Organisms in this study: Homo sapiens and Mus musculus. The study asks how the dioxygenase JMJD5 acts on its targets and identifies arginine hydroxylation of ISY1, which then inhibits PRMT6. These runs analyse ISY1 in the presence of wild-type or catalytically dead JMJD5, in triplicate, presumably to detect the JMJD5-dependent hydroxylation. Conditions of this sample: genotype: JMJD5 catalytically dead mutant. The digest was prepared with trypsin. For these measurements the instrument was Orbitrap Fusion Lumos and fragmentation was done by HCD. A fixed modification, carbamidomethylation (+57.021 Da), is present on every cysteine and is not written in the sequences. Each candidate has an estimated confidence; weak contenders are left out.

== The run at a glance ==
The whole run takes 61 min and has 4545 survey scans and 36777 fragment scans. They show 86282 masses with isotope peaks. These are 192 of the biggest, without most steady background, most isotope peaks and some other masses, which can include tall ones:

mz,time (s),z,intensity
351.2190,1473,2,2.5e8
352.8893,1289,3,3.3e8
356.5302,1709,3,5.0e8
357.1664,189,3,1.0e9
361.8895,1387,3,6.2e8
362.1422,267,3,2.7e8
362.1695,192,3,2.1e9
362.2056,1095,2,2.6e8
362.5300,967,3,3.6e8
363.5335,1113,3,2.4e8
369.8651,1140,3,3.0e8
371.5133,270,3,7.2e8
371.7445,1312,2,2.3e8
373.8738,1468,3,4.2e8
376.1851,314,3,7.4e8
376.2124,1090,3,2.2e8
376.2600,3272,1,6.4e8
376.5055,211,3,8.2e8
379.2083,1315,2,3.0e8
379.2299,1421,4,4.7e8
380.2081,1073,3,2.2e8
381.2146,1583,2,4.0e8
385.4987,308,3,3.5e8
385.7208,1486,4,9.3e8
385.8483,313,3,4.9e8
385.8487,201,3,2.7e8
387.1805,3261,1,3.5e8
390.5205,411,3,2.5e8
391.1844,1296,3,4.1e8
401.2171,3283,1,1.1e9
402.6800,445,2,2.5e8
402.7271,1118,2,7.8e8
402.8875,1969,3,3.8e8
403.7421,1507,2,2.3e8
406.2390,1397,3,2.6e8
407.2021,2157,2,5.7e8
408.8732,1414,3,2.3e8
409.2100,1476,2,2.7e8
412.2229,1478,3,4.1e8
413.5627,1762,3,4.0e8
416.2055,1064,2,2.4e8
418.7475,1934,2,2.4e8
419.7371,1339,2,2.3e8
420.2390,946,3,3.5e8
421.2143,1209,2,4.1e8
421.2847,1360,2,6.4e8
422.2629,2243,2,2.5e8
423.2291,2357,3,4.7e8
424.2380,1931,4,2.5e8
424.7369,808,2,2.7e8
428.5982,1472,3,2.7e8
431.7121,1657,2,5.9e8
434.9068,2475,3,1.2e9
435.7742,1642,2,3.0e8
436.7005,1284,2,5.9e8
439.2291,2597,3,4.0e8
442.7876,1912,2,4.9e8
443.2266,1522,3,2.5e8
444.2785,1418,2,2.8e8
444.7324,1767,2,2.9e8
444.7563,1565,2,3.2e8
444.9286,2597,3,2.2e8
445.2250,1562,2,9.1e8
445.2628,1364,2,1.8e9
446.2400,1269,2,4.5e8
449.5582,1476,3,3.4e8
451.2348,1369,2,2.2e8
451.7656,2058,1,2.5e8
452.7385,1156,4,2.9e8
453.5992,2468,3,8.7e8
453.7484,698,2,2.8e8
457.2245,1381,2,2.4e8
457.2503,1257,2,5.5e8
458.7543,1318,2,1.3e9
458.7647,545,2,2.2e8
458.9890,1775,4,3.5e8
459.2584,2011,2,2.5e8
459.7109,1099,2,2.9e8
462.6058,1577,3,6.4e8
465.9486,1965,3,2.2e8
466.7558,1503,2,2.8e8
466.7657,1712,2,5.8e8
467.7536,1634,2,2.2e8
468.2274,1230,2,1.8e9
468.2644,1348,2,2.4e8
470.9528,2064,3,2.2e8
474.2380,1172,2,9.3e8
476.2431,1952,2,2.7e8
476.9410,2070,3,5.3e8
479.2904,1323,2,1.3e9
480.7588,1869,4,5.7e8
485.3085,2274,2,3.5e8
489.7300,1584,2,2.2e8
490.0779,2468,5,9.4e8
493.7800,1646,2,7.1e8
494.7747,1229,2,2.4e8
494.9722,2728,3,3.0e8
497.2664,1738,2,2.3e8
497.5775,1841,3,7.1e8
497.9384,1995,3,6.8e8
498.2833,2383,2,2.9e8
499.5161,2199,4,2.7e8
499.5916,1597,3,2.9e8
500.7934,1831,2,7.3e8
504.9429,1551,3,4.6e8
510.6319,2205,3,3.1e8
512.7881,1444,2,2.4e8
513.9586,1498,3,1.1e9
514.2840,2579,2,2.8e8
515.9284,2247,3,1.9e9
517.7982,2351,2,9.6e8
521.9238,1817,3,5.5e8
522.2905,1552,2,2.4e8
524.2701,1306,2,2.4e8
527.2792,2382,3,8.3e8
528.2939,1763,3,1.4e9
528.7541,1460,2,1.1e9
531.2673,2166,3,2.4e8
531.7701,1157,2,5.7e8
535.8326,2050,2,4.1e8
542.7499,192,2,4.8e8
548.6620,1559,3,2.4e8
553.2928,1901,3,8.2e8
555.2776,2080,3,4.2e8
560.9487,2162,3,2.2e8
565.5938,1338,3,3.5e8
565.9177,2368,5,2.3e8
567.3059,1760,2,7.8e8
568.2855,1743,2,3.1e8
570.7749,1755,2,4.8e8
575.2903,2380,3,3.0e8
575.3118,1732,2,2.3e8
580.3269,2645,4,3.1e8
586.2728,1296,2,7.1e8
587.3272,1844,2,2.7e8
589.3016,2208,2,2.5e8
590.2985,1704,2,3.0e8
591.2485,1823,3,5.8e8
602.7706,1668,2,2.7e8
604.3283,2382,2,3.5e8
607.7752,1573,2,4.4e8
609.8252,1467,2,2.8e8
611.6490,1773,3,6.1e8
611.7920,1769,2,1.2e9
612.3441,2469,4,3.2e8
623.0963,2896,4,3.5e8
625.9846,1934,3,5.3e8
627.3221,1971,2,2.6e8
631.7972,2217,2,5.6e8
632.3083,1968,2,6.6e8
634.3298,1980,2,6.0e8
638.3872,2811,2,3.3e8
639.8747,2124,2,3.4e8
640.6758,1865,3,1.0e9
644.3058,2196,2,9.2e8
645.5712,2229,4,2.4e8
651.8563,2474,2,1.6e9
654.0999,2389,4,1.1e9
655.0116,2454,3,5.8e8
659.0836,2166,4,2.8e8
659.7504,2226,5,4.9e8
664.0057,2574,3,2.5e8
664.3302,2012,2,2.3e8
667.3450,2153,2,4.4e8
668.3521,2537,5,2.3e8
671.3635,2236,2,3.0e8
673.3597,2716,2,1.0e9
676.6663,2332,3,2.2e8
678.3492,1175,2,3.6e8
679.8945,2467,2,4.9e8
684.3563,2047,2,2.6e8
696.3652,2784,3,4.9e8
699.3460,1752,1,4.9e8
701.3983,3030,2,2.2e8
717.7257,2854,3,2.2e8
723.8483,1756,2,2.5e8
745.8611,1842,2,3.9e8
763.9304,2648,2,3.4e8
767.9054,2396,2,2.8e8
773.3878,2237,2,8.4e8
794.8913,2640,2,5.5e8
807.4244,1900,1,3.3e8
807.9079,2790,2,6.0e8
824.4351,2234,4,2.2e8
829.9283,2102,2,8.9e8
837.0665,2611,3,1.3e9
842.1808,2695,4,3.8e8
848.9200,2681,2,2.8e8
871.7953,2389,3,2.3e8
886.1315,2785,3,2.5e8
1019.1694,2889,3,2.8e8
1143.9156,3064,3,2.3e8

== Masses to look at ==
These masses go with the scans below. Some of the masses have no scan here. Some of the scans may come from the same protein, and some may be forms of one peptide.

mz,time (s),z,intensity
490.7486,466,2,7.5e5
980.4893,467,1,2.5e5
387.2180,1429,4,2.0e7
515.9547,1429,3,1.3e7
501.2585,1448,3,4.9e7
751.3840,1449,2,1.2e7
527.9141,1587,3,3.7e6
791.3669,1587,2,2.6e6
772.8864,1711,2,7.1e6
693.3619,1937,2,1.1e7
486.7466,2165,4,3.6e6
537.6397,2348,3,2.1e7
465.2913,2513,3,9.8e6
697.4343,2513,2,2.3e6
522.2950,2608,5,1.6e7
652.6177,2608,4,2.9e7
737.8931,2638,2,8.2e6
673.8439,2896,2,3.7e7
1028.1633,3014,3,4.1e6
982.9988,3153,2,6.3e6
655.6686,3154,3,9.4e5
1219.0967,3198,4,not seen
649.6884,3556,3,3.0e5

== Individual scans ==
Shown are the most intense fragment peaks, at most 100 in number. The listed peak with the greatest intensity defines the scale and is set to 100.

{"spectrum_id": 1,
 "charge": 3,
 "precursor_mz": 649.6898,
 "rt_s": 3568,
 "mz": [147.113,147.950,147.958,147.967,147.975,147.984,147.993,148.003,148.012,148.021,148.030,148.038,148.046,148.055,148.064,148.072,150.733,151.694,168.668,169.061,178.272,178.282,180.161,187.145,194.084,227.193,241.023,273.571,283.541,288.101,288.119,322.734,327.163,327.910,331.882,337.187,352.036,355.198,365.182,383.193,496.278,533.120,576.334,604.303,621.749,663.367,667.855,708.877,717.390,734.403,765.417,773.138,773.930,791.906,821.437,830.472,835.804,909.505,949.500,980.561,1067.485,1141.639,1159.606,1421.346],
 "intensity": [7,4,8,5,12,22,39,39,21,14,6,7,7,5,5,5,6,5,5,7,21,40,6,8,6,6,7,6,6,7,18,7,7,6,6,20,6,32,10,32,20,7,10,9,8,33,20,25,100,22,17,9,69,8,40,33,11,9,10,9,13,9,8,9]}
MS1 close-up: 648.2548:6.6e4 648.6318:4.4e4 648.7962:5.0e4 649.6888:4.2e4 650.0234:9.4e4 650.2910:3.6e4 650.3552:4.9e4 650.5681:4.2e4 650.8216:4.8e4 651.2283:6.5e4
Annotation:
- y1, 147.11
- b2-18, 169.06
- b3, 288.12
- b4-18, 383.19
- b5-18, 496.28
- y5, 576.33
- y6, 663.37
- y12^2, 667.86
- y13-17^2, 708.88
- y13^2, 717.39
- y7, 734.40
- y14-17^2, 765.42
- y14^2, 773.93
- y8, 821.44
- y15^2, 830.47
- y17^2, 909.51
- y9, 949.50
- b9-18, 980.56
Leading candidate: EGTLIVRQTQSASSTLQK (very strong, 99%)

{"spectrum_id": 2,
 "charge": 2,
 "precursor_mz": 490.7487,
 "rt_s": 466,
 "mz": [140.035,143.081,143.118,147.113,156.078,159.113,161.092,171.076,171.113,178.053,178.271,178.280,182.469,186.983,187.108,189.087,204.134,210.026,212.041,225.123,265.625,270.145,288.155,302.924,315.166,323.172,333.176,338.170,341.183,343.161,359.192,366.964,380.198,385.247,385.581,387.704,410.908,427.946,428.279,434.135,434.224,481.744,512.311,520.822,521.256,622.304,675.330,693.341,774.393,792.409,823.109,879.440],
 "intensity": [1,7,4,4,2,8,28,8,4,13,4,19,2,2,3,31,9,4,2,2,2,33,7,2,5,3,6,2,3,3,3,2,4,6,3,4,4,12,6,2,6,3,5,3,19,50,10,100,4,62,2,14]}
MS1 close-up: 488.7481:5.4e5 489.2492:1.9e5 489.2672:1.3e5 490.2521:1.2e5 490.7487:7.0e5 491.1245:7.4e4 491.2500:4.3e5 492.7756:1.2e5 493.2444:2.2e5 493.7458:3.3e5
Annotation:
- int VA-28, 143.12
- y1, 147.11
- a2, 161.09
- b2-18, 171.08
- int VA, 171.11
- y2-17, 187.11
- b2, 189.09
- y2, 204.13
- b3-18, 270.15
- b3, 288.16
- y3-18, 315.17
- y3, 333.18
- y7-18^2, 338.17
- b4-18, 341.18
- b4, 359.19
- y8-18^2, 387.70
- y4, 434.22
- precursor-18^2, 481.74
- y5, 521.26
- y6, 622.30
- y7-18, 675.33
- y7, 693.34
- y8-18, 774.39
- y8, 792.41
- y9, 879.44
Leading candidate: TSVATSTEGK (very strong, 99%)

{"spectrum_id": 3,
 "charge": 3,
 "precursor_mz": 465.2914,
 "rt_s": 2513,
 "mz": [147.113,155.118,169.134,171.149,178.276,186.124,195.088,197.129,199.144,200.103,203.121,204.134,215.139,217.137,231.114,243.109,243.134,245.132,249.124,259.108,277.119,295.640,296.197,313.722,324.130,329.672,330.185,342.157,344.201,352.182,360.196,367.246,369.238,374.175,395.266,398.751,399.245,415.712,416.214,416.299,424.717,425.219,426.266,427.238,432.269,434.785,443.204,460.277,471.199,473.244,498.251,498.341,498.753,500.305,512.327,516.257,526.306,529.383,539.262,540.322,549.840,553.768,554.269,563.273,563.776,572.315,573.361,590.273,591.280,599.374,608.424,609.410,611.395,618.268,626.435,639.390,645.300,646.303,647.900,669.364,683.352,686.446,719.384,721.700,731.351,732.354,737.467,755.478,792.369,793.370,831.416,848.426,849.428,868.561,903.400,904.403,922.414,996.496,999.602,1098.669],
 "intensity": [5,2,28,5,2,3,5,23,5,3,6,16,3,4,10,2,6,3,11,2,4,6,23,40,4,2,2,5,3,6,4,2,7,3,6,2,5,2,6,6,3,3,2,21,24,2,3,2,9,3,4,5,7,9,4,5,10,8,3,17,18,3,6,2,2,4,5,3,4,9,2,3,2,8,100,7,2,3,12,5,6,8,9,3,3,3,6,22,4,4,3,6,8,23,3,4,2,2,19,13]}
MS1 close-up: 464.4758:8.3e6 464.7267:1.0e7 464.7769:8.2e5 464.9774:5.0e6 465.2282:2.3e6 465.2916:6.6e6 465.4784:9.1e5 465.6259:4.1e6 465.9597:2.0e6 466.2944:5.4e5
Annotation:
- y1, 147.11
- a2, 169.13
- int VV-28, 171.15
- b2, 197.13
- int VV, 199.14
- int VM-28, 203.12
- int LE-28, 215.14
- int ML-28, 217.14
- int VM, 231.11
- int LE, 243.13
- int ML, 245.13
- b3, 296.20
- y5^2, 313.72
- int VVM, 330.19
- int VML, 344.20
- int PIR, 367.25
- y6-18^2, 369.24
- int MLE, 374.18
- b4, 395.27
- y3, 416.30
- int PVVM, 427.24
- y11^3, 432.27
- y7^2, 434.79
- int VMLE, 473.24
- y8^2, 500.31
- b5, 526.31
- y4, 529.38
- int PVVML, 540.32
- y9^2, 549.84
- y10^2, 599.37
- y5-17, 609.41
- a6, 611.40
- y5, 626.44
- b6, 639.39
- y11^2, 647.90
- int PVVMLE, 669.36
- y6-18, 737.47
- y6, 755.48
- y7, 868.56
- y8, 999.60
- y9, 1098.67
Leading candidate: VPVVMLEPIRIK (very strong, 99%)

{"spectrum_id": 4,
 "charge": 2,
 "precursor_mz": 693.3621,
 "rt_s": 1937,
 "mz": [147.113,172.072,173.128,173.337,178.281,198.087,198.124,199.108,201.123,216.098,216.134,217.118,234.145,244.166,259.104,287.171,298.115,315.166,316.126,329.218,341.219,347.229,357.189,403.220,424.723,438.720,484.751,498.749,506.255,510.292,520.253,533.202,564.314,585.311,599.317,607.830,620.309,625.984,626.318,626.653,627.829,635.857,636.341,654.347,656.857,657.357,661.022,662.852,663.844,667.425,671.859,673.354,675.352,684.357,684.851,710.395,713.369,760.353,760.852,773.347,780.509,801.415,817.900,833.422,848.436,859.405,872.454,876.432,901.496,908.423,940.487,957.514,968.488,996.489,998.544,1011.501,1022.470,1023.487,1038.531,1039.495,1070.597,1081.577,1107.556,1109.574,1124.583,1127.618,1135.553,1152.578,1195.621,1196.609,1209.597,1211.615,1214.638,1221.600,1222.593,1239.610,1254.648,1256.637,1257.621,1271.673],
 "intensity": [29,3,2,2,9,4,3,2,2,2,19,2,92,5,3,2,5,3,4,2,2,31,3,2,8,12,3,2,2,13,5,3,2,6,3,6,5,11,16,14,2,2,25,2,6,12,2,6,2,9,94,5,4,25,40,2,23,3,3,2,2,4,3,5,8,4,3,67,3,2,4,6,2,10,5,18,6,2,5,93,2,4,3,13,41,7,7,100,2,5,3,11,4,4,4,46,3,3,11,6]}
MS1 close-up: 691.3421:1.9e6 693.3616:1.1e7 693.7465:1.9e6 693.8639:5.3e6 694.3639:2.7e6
Annotation:
- y1, 147.11
- b2, 172.07
- int LS-28, 173.13
- int LS, 201.12
- y2-18, 216.13
- y2-17, 217.12
- y2, 234.15
- b3, 259.10
- b4-18, 298.12
- int GSGL, 315.17
- b4, 316.13
- y3-18, 329.22
- y3, 347.23
- b7^2, 357.19
- b8^2, 438.72
- y4, 510.29
- b9^2, 520.25
- y9^2, 564.31
- b6, 585.31
- y10-17^2, 599.32
- y10^2, 607.83
- b11^2, 620.31
- y11-17^2, 627.83
- y11^2, 636.34
- y5, 673.35
- precursor-18^2, 684.36
- precursor-17^2, 684.85
- b7, 713.37
- y6, 801.42
- a8, 848.44
- b8-17, 859.41
- b8, 876.43
- y7-17, 940.49
- y7, 957.51
- a9, 1011.50
- b9-17, 1022.47
- b9, 1039.50
- y8, 1070.60
- a10, 1124.58
- y9, 1127.62
- b10-17, 1135.55
- b10, 1152.58
- a11, 1211.62
- b11-18, 1221.60
- b11-17, 1222.59
- b11, 1239.61
- y11-17, 1254.65
- y11, 1271.67
Leading candidate: (carb)-AGSGLRQYYLSK (strong, 85%)

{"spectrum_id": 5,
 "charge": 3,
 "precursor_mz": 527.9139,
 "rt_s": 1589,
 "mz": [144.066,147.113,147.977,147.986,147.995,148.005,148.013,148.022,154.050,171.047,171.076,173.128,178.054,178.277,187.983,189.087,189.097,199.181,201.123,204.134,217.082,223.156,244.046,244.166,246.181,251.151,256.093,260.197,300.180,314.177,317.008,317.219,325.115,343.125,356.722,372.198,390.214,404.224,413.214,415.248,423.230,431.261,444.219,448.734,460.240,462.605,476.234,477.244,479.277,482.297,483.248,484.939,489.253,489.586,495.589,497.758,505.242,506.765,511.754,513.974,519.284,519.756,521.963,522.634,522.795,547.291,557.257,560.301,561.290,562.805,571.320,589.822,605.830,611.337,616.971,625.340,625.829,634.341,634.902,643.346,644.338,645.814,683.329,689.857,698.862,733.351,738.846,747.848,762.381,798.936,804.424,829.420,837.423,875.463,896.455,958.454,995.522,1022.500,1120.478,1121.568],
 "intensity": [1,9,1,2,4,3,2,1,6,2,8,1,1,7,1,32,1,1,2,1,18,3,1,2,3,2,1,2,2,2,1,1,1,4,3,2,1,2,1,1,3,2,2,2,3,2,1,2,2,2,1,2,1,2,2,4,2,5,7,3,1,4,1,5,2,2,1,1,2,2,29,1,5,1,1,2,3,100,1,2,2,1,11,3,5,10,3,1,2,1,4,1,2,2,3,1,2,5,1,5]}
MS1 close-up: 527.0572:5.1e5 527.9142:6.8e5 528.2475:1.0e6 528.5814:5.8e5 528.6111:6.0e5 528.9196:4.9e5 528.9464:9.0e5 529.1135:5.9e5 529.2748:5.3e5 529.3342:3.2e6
Annotation:
- y1, 147.11
- a2, 189.09
- b2, 217.08
- y2, 246.18
- b3-18, 256.09
- y3, 317.22
- b4-98, 343.13
- int SQR, 372.20
- y7^2, 415.25
- y4, 431.26
- y8^2, 479.28
- y9^2, 522.80
- y5, 560.30
- y10-17^2, 562.81
- y10^2, 571.32
- y11-98^2, 605.83
- y12-98^2, 634.34
- y11-18^2, 645.81
- y12^2, 683.33
- y13-98^2, 698.86
- y13-18^2, 738.85
- y13^2, 747.85
Leading candidate: SEGS(ph)PSQRLENAVK (very strong, 99%)

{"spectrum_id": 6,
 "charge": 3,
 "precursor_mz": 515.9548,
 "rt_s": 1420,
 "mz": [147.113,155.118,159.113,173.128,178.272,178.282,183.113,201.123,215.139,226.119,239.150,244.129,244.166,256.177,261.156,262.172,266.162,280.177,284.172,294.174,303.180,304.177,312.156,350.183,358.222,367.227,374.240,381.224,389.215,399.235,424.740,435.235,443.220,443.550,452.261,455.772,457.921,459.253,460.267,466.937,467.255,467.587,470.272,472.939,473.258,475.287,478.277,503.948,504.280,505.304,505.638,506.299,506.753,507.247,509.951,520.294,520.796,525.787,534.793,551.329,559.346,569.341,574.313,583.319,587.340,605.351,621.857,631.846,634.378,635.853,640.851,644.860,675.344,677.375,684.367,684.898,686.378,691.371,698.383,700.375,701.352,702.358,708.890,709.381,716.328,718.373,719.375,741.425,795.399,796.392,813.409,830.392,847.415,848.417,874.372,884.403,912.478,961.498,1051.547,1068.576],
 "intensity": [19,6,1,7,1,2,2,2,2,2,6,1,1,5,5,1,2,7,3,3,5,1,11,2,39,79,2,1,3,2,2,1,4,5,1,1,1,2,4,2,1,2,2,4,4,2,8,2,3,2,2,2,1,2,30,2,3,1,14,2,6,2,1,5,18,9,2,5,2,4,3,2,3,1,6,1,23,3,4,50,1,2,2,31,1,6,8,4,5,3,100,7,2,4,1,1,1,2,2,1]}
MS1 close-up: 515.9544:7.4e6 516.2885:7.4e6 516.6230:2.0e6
Annotation:
- y1, 147.11
- a2, 215.14
- int VR, 256.18
- y2-18, 266.16
- y2, 284.17
- y6^2, 367.23
- y3, 381.22
- b3, 399.24
- y7^2, 424.74
- b4-18, 452.26
- y4-18, 460.27
- b4, 470.27
- y12^3, 472.94
- y4, 478.28
- precursor-18^3, 509.95
- b9-18^2, 525.79
- b9^2, 534.79
- b5-18, 551.33
- b5, 569.34
- y10^2, 574.31
- b10^2, 583.32
- b11^2, 631.85
- y5, 634.38
- b12-18^2, 691.37
- b6, 698.38
- b12^2, 700.38
- b7-18, 795.40
- b7, 813.41
- b8, 912.48
- b9-17, 1051.55
- b9, 1068.58
Leading candidate: ELRAVEDVRPPHK (very strong, 99%)

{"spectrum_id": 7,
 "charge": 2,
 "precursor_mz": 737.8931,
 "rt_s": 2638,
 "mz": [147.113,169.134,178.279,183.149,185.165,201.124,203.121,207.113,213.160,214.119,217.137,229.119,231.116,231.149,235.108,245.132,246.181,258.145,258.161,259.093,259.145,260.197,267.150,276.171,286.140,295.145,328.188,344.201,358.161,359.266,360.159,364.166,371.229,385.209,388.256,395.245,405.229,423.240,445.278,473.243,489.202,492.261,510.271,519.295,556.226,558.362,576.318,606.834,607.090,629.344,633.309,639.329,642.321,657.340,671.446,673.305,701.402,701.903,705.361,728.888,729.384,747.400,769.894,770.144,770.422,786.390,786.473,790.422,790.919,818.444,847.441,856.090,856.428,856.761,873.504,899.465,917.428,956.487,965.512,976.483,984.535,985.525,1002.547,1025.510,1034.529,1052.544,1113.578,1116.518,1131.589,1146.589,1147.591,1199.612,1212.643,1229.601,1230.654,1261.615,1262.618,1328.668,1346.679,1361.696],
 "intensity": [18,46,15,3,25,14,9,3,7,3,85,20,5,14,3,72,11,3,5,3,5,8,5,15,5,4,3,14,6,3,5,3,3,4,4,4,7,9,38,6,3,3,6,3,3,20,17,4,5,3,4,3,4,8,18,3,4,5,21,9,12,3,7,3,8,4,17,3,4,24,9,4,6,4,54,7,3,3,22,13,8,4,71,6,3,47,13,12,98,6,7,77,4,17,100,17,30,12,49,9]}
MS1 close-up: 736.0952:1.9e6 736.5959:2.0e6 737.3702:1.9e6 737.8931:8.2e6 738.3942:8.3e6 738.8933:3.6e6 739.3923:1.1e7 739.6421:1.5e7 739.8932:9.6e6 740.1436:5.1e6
Annotation:
- y1, 147.11
- y2, 246.18
- b2-18, 258.16
- b2-17, 259.15
- b2, 276.17
- y3, 359.27
- a3, 395.25
- b3-18, 405.23
- b3, 423.24
- b4-18, 492.26
- b4, 510.27
- y4, 519.30
- y5, 576.32
- a5, 629.34
- b5-18, 639.33
- b5, 657.34
- y6, 705.36
- precursor-18^2, 728.89
- precursor-17^2, 729.38
- b6, 770.42
- y7, 818.44
- b7, 899.47
- b8, 956.49
- y8, 965.51
- y9-18, 1034.53
- y9, 1052.54
- b9, 1116.52
- y10, 1199.61
- b10, 1229.60
- b11, 1328.67
- y11, 1346.68
Leading candidate: KFFSFIEGCLVK (very strong, 99%)
Looks chimeric with: VIDGLETLDELEK [z=2] - b2 213.16, b3 328.19, b4 385.21, y5 633.31, y7 847.44, y8 976.48, y10 1146.59, y11 1261.62

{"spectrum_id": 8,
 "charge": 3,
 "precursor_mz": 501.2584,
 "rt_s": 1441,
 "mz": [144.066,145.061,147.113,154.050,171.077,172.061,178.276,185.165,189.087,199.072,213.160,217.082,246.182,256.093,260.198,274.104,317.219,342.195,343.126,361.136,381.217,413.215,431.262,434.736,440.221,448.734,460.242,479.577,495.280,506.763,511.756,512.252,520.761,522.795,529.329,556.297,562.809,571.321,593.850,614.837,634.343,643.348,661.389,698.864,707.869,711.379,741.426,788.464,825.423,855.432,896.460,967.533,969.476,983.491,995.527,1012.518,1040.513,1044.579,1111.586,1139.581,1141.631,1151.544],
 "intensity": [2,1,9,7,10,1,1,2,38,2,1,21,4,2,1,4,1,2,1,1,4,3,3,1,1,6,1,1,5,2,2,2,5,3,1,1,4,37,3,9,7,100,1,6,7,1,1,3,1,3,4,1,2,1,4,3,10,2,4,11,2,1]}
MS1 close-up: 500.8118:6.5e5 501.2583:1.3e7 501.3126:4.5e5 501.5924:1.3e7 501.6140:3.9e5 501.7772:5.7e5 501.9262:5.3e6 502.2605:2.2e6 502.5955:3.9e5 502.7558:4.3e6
Relative to scan 5, this peptide measures about 79.97 Da lighter. Recurring here: scan 5's b2, y1, y2, y3, y4, y9^2 and y10^2. Moved by the same mass, divided by the ion's charge: scan 5's y12^2 to 643.35, y13^2 to 707.87.
Annotation:
- int GS, 145.06
- y1, 147.11
- a2, 189.09
- b2-18, 199.07
- b2, 217.08
- y2, 246.18
- b3-18, 256.09
- b3, 274.10
- y3, 317.22
- b4-18, 343.13
- b4, 361.14
- y4, 431.26
- y9^2, 522.80
- y10-17^2, 562.81
- y10^2, 571.32
- y11^2, 614.84
- y12-18^2, 634.34
- y12^2, 643.35
- y13-18^2, 698.86
- y13^2, 707.87
- int PSQRLE, 711.38
- y9, 1044.58
- y10, 1141.63
Leading candidate: SEGSPSQRLENAVK (very strong, 99%)

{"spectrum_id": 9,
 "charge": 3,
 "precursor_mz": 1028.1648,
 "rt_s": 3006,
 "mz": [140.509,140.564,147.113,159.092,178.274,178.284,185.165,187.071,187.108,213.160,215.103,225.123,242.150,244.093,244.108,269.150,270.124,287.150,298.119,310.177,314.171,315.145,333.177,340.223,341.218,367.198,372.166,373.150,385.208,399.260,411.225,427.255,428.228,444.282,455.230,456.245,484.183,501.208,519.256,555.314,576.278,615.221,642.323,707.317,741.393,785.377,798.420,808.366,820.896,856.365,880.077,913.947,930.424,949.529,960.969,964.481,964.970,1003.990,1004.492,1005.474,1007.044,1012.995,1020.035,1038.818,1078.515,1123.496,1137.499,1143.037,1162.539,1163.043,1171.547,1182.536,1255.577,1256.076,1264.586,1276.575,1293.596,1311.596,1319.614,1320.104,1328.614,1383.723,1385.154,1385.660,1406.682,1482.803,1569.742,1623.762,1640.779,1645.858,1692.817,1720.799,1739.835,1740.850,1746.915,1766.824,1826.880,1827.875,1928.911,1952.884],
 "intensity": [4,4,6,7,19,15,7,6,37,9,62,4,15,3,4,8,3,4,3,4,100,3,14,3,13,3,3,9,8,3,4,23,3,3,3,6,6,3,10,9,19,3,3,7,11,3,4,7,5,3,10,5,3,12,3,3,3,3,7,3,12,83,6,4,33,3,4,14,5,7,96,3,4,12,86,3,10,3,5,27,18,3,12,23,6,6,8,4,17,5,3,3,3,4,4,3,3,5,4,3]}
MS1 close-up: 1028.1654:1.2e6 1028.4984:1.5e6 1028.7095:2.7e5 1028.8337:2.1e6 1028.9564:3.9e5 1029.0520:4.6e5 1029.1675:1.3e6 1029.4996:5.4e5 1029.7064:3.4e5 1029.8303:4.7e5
Annotation:
- y1, 147.11
- Imm-W, 159.09
- int VL-28, 185.17
- int GE, 187.07
- a2, 187.11
- int VL, 213.16
- b2, 215.10
- int LQ, 242.15
- int WG, 244.11
- int QW-28, 287.15
- b3, 314.17
- int QW, 315.15
- y3, 333.18
- int VLQ, 341.22
- int QWG, 372.17
- int WGE, 373.15
- int PTSV, 385.21
- a4, 399.26
- b4, 427.26
- int LQW, 428.23
- int PTSVA, 456.25
- int QWGE, 501.21
- y4, 519.26
- b5, 555.31
- y5, 576.28
- y6, 707.32
- b6, 741.39
- y13^2, 785.38
- b7, 798.42
- y7, 808.37
- y14^2, 820.90
- y16^2, 913.95
- y18-18^2, 1003.99
- y18-17^2, 1004.49
- y18^2, 1013.00
- y19^2, 1078.52
- y10, 1137.50
- y20^2, 1143.04
- y21-18^2, 1162.54
- y21-17^2, 1163.04
- y21^2, 1171.55
- y22-18^2, 1255.58
- y22-17^2, 1256.08
- y22^2, 1264.59
- y11-17, 1276.58
- y11, 1293.60
- y23-18^2, 1319.61
- y23-17^2, 1320.10
- y23^2, 1328.61
- y24^2, 1385.15
- y24^2 iso1, 1385.66
- y12, 1406.68
- y13, 1569.74
- y14-17, 1623.76
- y14, 1640.78
- y16, 1826.88
- y16 iso1, 1827.88
Leading candidate: DVVLQWGEMPTSVAYIRSNQTMGWGEK (very strong, 99%)

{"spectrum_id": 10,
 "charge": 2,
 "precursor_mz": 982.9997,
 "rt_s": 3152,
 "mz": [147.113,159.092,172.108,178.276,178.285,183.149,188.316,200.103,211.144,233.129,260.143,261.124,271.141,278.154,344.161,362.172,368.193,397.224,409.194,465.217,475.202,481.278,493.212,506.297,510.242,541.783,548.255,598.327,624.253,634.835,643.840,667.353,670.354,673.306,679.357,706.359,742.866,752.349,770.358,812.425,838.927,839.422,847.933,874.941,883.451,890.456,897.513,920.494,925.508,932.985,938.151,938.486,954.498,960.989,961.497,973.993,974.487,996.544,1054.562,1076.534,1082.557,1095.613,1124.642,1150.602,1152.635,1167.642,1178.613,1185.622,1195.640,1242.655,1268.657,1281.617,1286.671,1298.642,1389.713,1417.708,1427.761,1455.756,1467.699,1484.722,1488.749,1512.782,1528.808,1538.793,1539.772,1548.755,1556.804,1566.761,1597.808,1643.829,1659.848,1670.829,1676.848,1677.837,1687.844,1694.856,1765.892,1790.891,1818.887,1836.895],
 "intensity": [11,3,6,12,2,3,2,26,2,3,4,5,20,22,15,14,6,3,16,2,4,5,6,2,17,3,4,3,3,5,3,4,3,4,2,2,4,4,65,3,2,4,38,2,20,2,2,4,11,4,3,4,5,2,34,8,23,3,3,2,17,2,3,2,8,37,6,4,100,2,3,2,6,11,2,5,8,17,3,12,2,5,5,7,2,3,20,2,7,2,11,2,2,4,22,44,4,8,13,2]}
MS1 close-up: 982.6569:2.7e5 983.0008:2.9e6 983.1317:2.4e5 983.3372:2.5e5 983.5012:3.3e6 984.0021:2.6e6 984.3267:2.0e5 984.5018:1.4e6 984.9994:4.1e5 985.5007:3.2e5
Annotation:
- y1, 147.11
- Imm-W, 159.09
- a2, 172.11
- int PL-28, 183.15
- b2, 200.10
- int PL, 211.14
- y2-18, 260.14
- y2-17, 261.12
- b3, 271.14
- y2, 278.15
- int PYT-18, 344.16
- int PYT, 362.17
- b4, 368.19
- int PLW, 397.22
- y3, 409.19
- b5, 481.28
- y4-17, 493.21
- y4, 510.24
- b9^2, 541.78
- b10^2, 598.33
- int PYTMM, 624.25
- b6, 667.35
- y5, 673.31
- y11^2, 742.87
- y6-18, 752.35
- y6, 770.36
- int PLWMRQ, 812.43
- y13-18^2, 838.93
- y13-17^2, 839.42
- y13^2, 847.93
- y14-17^2, 874.94
- y15^2, 932.99
- b8, 954.50
- precursor-18^2, 973.99
- precursor-17^2, 974.49
- a9, 1054.56
- b9, 1082.56
- a10, 1167.64
- b10-17, 1178.61
- b10, 1195.64
- y10-17, 1281.62
- y10, 1298.64
- a12, 1427.76
- b12, 1455.76
- y11-17, 1467.70
- y11, 1484.72
- a13, 1528.81
- b13-18, 1538.79
- b13-17, 1539.77
- b13, 1556.80
- y12, 1597.81
- a14, 1659.85
- b14-17, 1670.83
- y13-18, 1676.85
- y13-17, 1677.84
- b14, 1687.84
- y13, 1694.86
- y14, 1765.89
- a15, 1790.89
- b15, 1818.89
Leading candidate: (carb)-GVAPLWMRQIPYTMMK (strong, 90%)

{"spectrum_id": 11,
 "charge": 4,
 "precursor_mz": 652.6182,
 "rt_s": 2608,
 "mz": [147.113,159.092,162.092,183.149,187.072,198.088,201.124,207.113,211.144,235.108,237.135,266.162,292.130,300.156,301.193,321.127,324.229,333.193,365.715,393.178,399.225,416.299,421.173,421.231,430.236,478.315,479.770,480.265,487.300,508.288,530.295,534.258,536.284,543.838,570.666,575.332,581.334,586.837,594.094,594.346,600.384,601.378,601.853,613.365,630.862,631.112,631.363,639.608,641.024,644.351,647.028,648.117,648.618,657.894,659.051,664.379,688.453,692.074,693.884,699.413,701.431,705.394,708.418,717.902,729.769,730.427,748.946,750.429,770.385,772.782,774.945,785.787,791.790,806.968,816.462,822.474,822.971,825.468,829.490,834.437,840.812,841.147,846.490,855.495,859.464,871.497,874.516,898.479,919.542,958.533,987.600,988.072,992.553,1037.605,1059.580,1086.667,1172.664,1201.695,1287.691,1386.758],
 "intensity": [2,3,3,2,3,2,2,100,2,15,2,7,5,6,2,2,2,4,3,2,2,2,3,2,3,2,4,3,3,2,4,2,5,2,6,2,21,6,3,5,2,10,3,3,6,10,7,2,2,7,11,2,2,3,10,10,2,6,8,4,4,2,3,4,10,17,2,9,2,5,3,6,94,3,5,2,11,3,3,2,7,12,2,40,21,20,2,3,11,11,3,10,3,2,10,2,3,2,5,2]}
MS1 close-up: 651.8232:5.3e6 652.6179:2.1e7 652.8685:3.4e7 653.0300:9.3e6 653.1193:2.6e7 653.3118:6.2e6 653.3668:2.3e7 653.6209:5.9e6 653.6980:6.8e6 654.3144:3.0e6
Annotation:
- y1, 147.11
- int PL-28, 183.15
- int GE, 187.07
- int TV, 201.12
- a2, 207.11
- int PL, 211.14
- b2, 235.11
- int VH, 237.14
- int HK, 266.16
- b3, 292.13
- int GEL, 300.16
- y5^2, 301.19
- int PLL, 324.23
- y6^2, 365.72
- a4, 393.18
- int GELV, 399.23
- y3, 416.30
- b4, 421.17
- y7-18^2, 421.23
- y7^2, 430.24
- int LVHK, 478.32
- y8^2, 479.77
- y9^2, 530.30
- b5, 534.26
- y15^3, 570.67
- y10^2, 586.84
- y21^4, 594.09
- y21^4 iso1, 594.35
- y5, 601.38
- y16^3, 613.37
- y22^4, 630.86
- y22^4 iso1, 631.11
- y22^4 iso2, 631.36
- y11^2, 644.35
- precursor-18^4, 648.12
- y17^3, 659.05
- y18^3, 692.07
- y12^2, 693.88
- y19^3, 729.77
- y6, 730.43
- y13^2, 750.43
- b7, 770.39
- y20^3, 772.78
- b14^2, 774.95
- y21^3, 791.79
- y14^2, 806.97
- b15-18^2, 816.46
- b15^2, 825.47
- y22^3, 840.81
- y22^3 iso1, 841.15
- y15-18^2, 846.49
- y15^2, 855.50
- y7, 859.46
- b8, 898.48
- y16^2, 919.54
- y8, 958.53
- y17^2, 988.07
- y18^2, 1037.61
- y9, 1059.58
- y10, 1172.66
- y11, 1287.69
- y12, 1386.76
Leading candidate: SFGELVHKPLLVDLTVEEGQRLK (very strong, 99%)
Looks chimeric with: QSPPLSLEIYQTLSPRK [z=3] - y4 487.30, y5 600.38, y6 701.43, y7 829.49, y8 992.55

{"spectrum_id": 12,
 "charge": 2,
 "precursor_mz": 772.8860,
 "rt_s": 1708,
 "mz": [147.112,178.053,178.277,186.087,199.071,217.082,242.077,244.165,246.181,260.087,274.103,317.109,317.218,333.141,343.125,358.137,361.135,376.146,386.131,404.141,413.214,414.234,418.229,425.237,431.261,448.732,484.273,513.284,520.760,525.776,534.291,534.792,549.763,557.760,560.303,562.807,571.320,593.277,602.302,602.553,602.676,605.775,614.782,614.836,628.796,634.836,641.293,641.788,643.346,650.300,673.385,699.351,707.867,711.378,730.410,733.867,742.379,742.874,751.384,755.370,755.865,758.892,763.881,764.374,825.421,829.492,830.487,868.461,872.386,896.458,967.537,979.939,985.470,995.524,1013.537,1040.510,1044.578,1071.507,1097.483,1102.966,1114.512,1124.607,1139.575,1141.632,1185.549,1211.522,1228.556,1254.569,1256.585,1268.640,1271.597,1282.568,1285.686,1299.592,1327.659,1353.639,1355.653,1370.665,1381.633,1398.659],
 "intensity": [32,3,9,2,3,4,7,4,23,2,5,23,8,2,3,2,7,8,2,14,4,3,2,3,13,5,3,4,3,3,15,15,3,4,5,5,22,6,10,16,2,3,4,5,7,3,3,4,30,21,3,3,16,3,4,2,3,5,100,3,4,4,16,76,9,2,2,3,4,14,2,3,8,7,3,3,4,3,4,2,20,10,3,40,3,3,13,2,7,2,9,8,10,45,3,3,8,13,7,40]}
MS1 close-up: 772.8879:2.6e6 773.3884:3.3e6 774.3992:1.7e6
Against scan 8, this peptide measures about 43.00 Da heavier. Shared peaks include scan 8's y3, y4, y9, y10, y10^2, y11^2, y12^2 and y13^2. Shifted by that mass: scan 8's b2 to 260.09, b3 to 317.11, b4 to 404.14.
Annotation:
- y1, 147.11
- int NA, 186.09
- b2-18, 242.08
- y2, 246.18
- b2, 260.09
- int EGS, 274.10
- b3, 317.11
- y3, 317.22
- a4, 376.15
- b4-18, 386.13
- b4, 404.14
- y4-17, 414.23
- y4, 431.26
- b10^2, 557.76
- y5, 560.30
- y10-17^2, 562.81
- y10^2, 571.32
- b11-18^2, 605.78
- b11^2, 614.78
- y11^2, 614.84
- y12-17^2, 634.84
- b12-18^2, 641.29
- b12-17^2, 641.79
- y12^2, 643.35
- b12^2, 650.30
- y6, 673.39
- y13-17^2, 699.35
- y13^2, 707.87
- int PSQRLE, 711.38
- precursor-18^2, 763.88
- precursor-17^2, 764.37
- y7, 829.49
- b8, 872.39
- b9, 985.47
- y9, 1044.58
- b10-17, 1097.48
- b10, 1114.51
- y10-17, 1124.61
- y10, 1141.63
- b11-17, 1211.52
- b11, 1228.56
- a12, 1271.60
- b12-17, 1282.57
- y12, 1285.69
- b12, 1299.59
- a13, 1370.67
- b13-17, 1381.63
- b13, 1398.66
Leading candidate: (carb)-SEGSPSQRLENAVK (strong, 90%)

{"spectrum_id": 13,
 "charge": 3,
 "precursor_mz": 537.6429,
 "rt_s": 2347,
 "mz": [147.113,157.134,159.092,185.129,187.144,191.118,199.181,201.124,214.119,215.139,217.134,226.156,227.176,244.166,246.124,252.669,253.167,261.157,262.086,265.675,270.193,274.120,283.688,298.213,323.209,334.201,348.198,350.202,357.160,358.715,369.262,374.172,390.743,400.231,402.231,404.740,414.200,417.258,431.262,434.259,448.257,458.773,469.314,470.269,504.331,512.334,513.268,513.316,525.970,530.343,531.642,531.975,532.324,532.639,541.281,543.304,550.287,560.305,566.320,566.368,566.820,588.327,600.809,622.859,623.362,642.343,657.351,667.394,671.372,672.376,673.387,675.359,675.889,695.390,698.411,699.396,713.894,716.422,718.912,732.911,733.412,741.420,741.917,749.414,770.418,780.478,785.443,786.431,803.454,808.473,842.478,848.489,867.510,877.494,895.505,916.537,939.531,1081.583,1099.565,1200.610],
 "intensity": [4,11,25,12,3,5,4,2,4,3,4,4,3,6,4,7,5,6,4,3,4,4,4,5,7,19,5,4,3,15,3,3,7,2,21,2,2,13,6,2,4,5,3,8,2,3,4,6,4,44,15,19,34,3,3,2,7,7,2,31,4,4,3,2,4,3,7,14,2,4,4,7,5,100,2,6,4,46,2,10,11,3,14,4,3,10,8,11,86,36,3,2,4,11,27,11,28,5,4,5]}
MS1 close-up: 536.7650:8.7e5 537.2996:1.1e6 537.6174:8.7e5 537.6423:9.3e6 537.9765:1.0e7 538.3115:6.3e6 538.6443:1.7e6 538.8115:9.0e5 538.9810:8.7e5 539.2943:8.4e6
Annotation:
- y1, 147.11
- Imm-W, 159.09
- int LS, 201.12
- int SW-28, 246.12
- b2-17, 253.17
- y2, 261.16
- y4^2, 265.68
- b2, 270.19
- int SW, 274.12
- b5^2, 348.20
- y5-17^2, 350.20
- y5^2, 358.72
- b3, 369.26
- y3-17, 400.23
- y6^2, 402.23
- b6^2, 404.74
- y3, 417.26
- b7^2, 448.26
- y7^2, 458.77
- a4, 504.33
- y4-18, 512.33
- y4-17, 513.32
- y4, 530.34
- precursor-18^3, 531.64
- precursor-17^3, 531.98
- b4, 532.32
- int SWLR, 543.30
- a5, 667.39
- y10^2, 671.37
- b10^2, 675.89
- b5, 695.39
- y5-17, 699.40
- y5, 716.42
- b11^2, 732.91
- b11^2 iso1, 733.41
- a6, 780.48
- y6-18, 785.44
- y6-17, 786.43
- y6, 803.45
- b6, 808.47
- a7, 867.51
- b7-18, 877.49
- b7, 895.51
- y7, 916.54
- b8, 1081.58
Leading candidate: LRVYYLSWLRNK (very strong, 99%)

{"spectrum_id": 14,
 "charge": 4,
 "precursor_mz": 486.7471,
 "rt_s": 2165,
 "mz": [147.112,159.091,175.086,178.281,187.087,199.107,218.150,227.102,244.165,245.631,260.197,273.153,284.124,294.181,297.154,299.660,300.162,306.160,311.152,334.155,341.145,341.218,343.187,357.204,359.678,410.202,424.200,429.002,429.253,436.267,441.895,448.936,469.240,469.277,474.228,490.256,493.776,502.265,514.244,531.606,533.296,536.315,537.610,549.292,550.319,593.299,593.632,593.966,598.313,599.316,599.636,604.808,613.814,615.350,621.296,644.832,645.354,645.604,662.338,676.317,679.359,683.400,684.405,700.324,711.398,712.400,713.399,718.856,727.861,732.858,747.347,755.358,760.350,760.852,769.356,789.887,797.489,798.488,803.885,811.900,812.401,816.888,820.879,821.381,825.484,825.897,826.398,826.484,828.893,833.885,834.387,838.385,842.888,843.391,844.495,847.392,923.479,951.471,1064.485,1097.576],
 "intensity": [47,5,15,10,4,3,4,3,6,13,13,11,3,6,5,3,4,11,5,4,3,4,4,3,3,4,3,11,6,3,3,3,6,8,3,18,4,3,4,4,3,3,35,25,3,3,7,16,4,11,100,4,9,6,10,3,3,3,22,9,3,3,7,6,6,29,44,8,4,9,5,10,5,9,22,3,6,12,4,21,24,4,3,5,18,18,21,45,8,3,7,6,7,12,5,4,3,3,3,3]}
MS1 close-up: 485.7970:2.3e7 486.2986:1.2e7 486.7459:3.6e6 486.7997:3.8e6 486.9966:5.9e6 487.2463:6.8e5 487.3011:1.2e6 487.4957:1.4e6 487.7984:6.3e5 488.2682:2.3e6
Annotation:
- y1, 147.11
- Imm-W, 159.09
- b3^2, 245.63
- y2, 260.20
- a2, 306.16
- b4^2, 311.15
- b2, 334.16
- b5^2, 359.68
- b6^2, 424.20
- y11^3, 441.90
- y8^2, 469.28
- int WRM, 474.23
- b3, 490.26
- int RMPE, 514.24
- y13^3, 537.61
- y9^2, 549.29
- a4, 593.30
- y14^3, 599.64
- y10-18^2, 604.81
- y10^2, 613.81
- b4, 621.30
- y11^2, 662.34
- y12-18^2, 718.86
- y12^2, 727.86
- b13-18^2, 833.89
- b13^2, 842.89
- b13^2 iso1, 843.39
- b6, 847.39
- y9, 1097.58
Leading candidate: FWRMPECYIRGSTIK (very strong, 99%)

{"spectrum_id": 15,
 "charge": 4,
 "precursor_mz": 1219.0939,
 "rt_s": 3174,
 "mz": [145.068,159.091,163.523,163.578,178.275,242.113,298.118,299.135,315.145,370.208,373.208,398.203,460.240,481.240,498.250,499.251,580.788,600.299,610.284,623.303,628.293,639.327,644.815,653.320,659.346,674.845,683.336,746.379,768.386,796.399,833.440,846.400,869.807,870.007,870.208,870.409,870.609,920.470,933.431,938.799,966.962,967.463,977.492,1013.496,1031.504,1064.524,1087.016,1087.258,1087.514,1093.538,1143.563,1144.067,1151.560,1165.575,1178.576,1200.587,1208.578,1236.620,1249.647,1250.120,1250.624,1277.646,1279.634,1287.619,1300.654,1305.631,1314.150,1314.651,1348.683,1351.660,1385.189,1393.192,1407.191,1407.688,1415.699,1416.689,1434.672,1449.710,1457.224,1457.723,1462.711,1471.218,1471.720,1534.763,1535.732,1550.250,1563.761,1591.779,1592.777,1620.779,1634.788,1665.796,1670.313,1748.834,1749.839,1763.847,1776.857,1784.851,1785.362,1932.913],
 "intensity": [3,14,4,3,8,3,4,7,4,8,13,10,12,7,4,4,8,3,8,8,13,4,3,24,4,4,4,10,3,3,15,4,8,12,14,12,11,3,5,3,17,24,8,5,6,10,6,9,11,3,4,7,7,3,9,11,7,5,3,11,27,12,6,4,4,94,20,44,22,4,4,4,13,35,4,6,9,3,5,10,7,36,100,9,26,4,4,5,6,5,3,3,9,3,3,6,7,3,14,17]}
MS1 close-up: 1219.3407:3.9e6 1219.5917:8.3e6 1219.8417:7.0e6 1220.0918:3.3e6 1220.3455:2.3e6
Annotation: none made
Leading candidate: no reliable match

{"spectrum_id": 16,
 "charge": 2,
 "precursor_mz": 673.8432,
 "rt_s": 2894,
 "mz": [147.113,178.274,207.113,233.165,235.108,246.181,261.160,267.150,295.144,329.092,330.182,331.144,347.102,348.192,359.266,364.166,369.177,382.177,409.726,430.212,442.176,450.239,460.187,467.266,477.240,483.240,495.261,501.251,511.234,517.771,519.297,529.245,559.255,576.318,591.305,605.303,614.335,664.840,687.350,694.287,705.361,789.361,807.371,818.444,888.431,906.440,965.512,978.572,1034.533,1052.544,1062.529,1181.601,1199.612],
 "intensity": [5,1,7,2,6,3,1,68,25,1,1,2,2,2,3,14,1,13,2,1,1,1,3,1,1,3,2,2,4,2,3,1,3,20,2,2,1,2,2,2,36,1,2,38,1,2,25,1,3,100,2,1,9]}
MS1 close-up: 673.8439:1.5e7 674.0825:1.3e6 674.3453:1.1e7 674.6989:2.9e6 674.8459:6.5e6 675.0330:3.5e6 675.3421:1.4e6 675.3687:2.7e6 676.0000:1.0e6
Against scan 7, this peptide measures about 128.10 Da lighter. Recurring here: scan 7's y3, y4, y5, y6, y7, y8, y9 and y10. Shifted by that mass: scan 7's b3 to 295.14 (b2 here), b4 to 382.18 (b3 here), b5 to 529.25 (b4 here).
Annotation:
- y1, 147.11
- int FS-28, 207.11
- int FI-28, 233.17
- int FS, 235.11
- y2, 246.18
- int FI, 261.16
- a2, 267.15
- b2, 295.14
- int EGC-18, 329.09
- int SFI-18, 330.18
- int GCL, 331.14
- int EGC, 347.10
- int SFI, 348.19
- y3, 359.27
- b3-18, 364.17
- b3, 382.18
- y7^2, 409.73
- int GCLV, 430.21
- int IEGC, 460.19
- int FSFI, 495.26
- a4, 501.25
- b4-18, 511.23
- y9-18^2, 517.77
- y4, 519.30
- b4, 529.25
- y5, 576.32
- y10-18^2, 591.31
- precursor-18^2, 664.84
- y6-18, 687.35
- y6, 705.36
- y7, 818.44
- y8, 965.51
- y9-18, 1034.53
- y9, 1052.54
- y10-18, 1181.60
- y10, 1199.61
Leading candidate: FFSFIEGCLVK (very strong, 99%)

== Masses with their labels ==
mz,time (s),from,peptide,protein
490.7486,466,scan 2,TSVATSTEGK,BOD1L1
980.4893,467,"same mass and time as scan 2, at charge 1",TSVATSTEGK,BOD1L1
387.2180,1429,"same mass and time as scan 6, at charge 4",ELRAVEDVRPPHK,MAP4K4
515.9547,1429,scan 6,ELRAVEDVRPPHK,MAP4K4
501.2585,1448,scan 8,SEGSPSQRLENAVK,MAP4K4
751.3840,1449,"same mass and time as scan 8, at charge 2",SEGSPSQRLENAVK,MAP4K4
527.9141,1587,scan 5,SEGS(ph)PSQRLENAVK,MAP4K4
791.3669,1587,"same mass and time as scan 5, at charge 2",SEGS(ph)PSQRLENAVK,MAP4K4
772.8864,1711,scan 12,(carb)-SEGSPSQRLENAVK,MAP4K4
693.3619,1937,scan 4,(carb)-AGSGLRQYYLSK,PSMC5
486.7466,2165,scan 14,FWRMPECYIRGSTIK,LSM4
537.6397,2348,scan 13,LRVYYLSWLRNK,MAP4K4 (or a close relative)
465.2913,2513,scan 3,VPVVMLEPIRIK,TRIM24
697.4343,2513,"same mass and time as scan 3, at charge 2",VPVVMLEPIRIK,TRIM24
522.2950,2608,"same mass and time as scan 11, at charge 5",SFGELVHKPLLVDLTVEEGQRLK,MAP4K4
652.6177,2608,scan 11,SFGELVHKPLLVDLTVEEGQRLK,MAP4K4
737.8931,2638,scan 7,KFFSFIEGCLVK,MAP4K4
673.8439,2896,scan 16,FFSFIEGCLVK,MAP4K4
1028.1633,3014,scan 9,DVVLQWGEMPTSVAYIRSNQTMGWGEK,MAP4K4
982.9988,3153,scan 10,(carb)-GVAPLWMRQIPYTMMK,SLC25A3
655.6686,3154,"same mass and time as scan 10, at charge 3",(carb)-GVAPLWMRQIPYTMMK,SLC25A3
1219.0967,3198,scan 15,unknown,-
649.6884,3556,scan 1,EGTLIVRQTQSASSTLQK,MAP4K4

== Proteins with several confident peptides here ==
- Scans 1, 5, 6, 7, 8, 9, 11, 12, 13 and 16: 8 peptides of Mitogen-activated protein kinase kinase kinase kinase 4 (MAP4K4, O95819). These scans cover residues 261-272, 712-725, 748-760, 832-849, 989-1000, 1063-1085 and 1153-1179 of its 1239 residues. 1 of the peptides could also come from a close relative.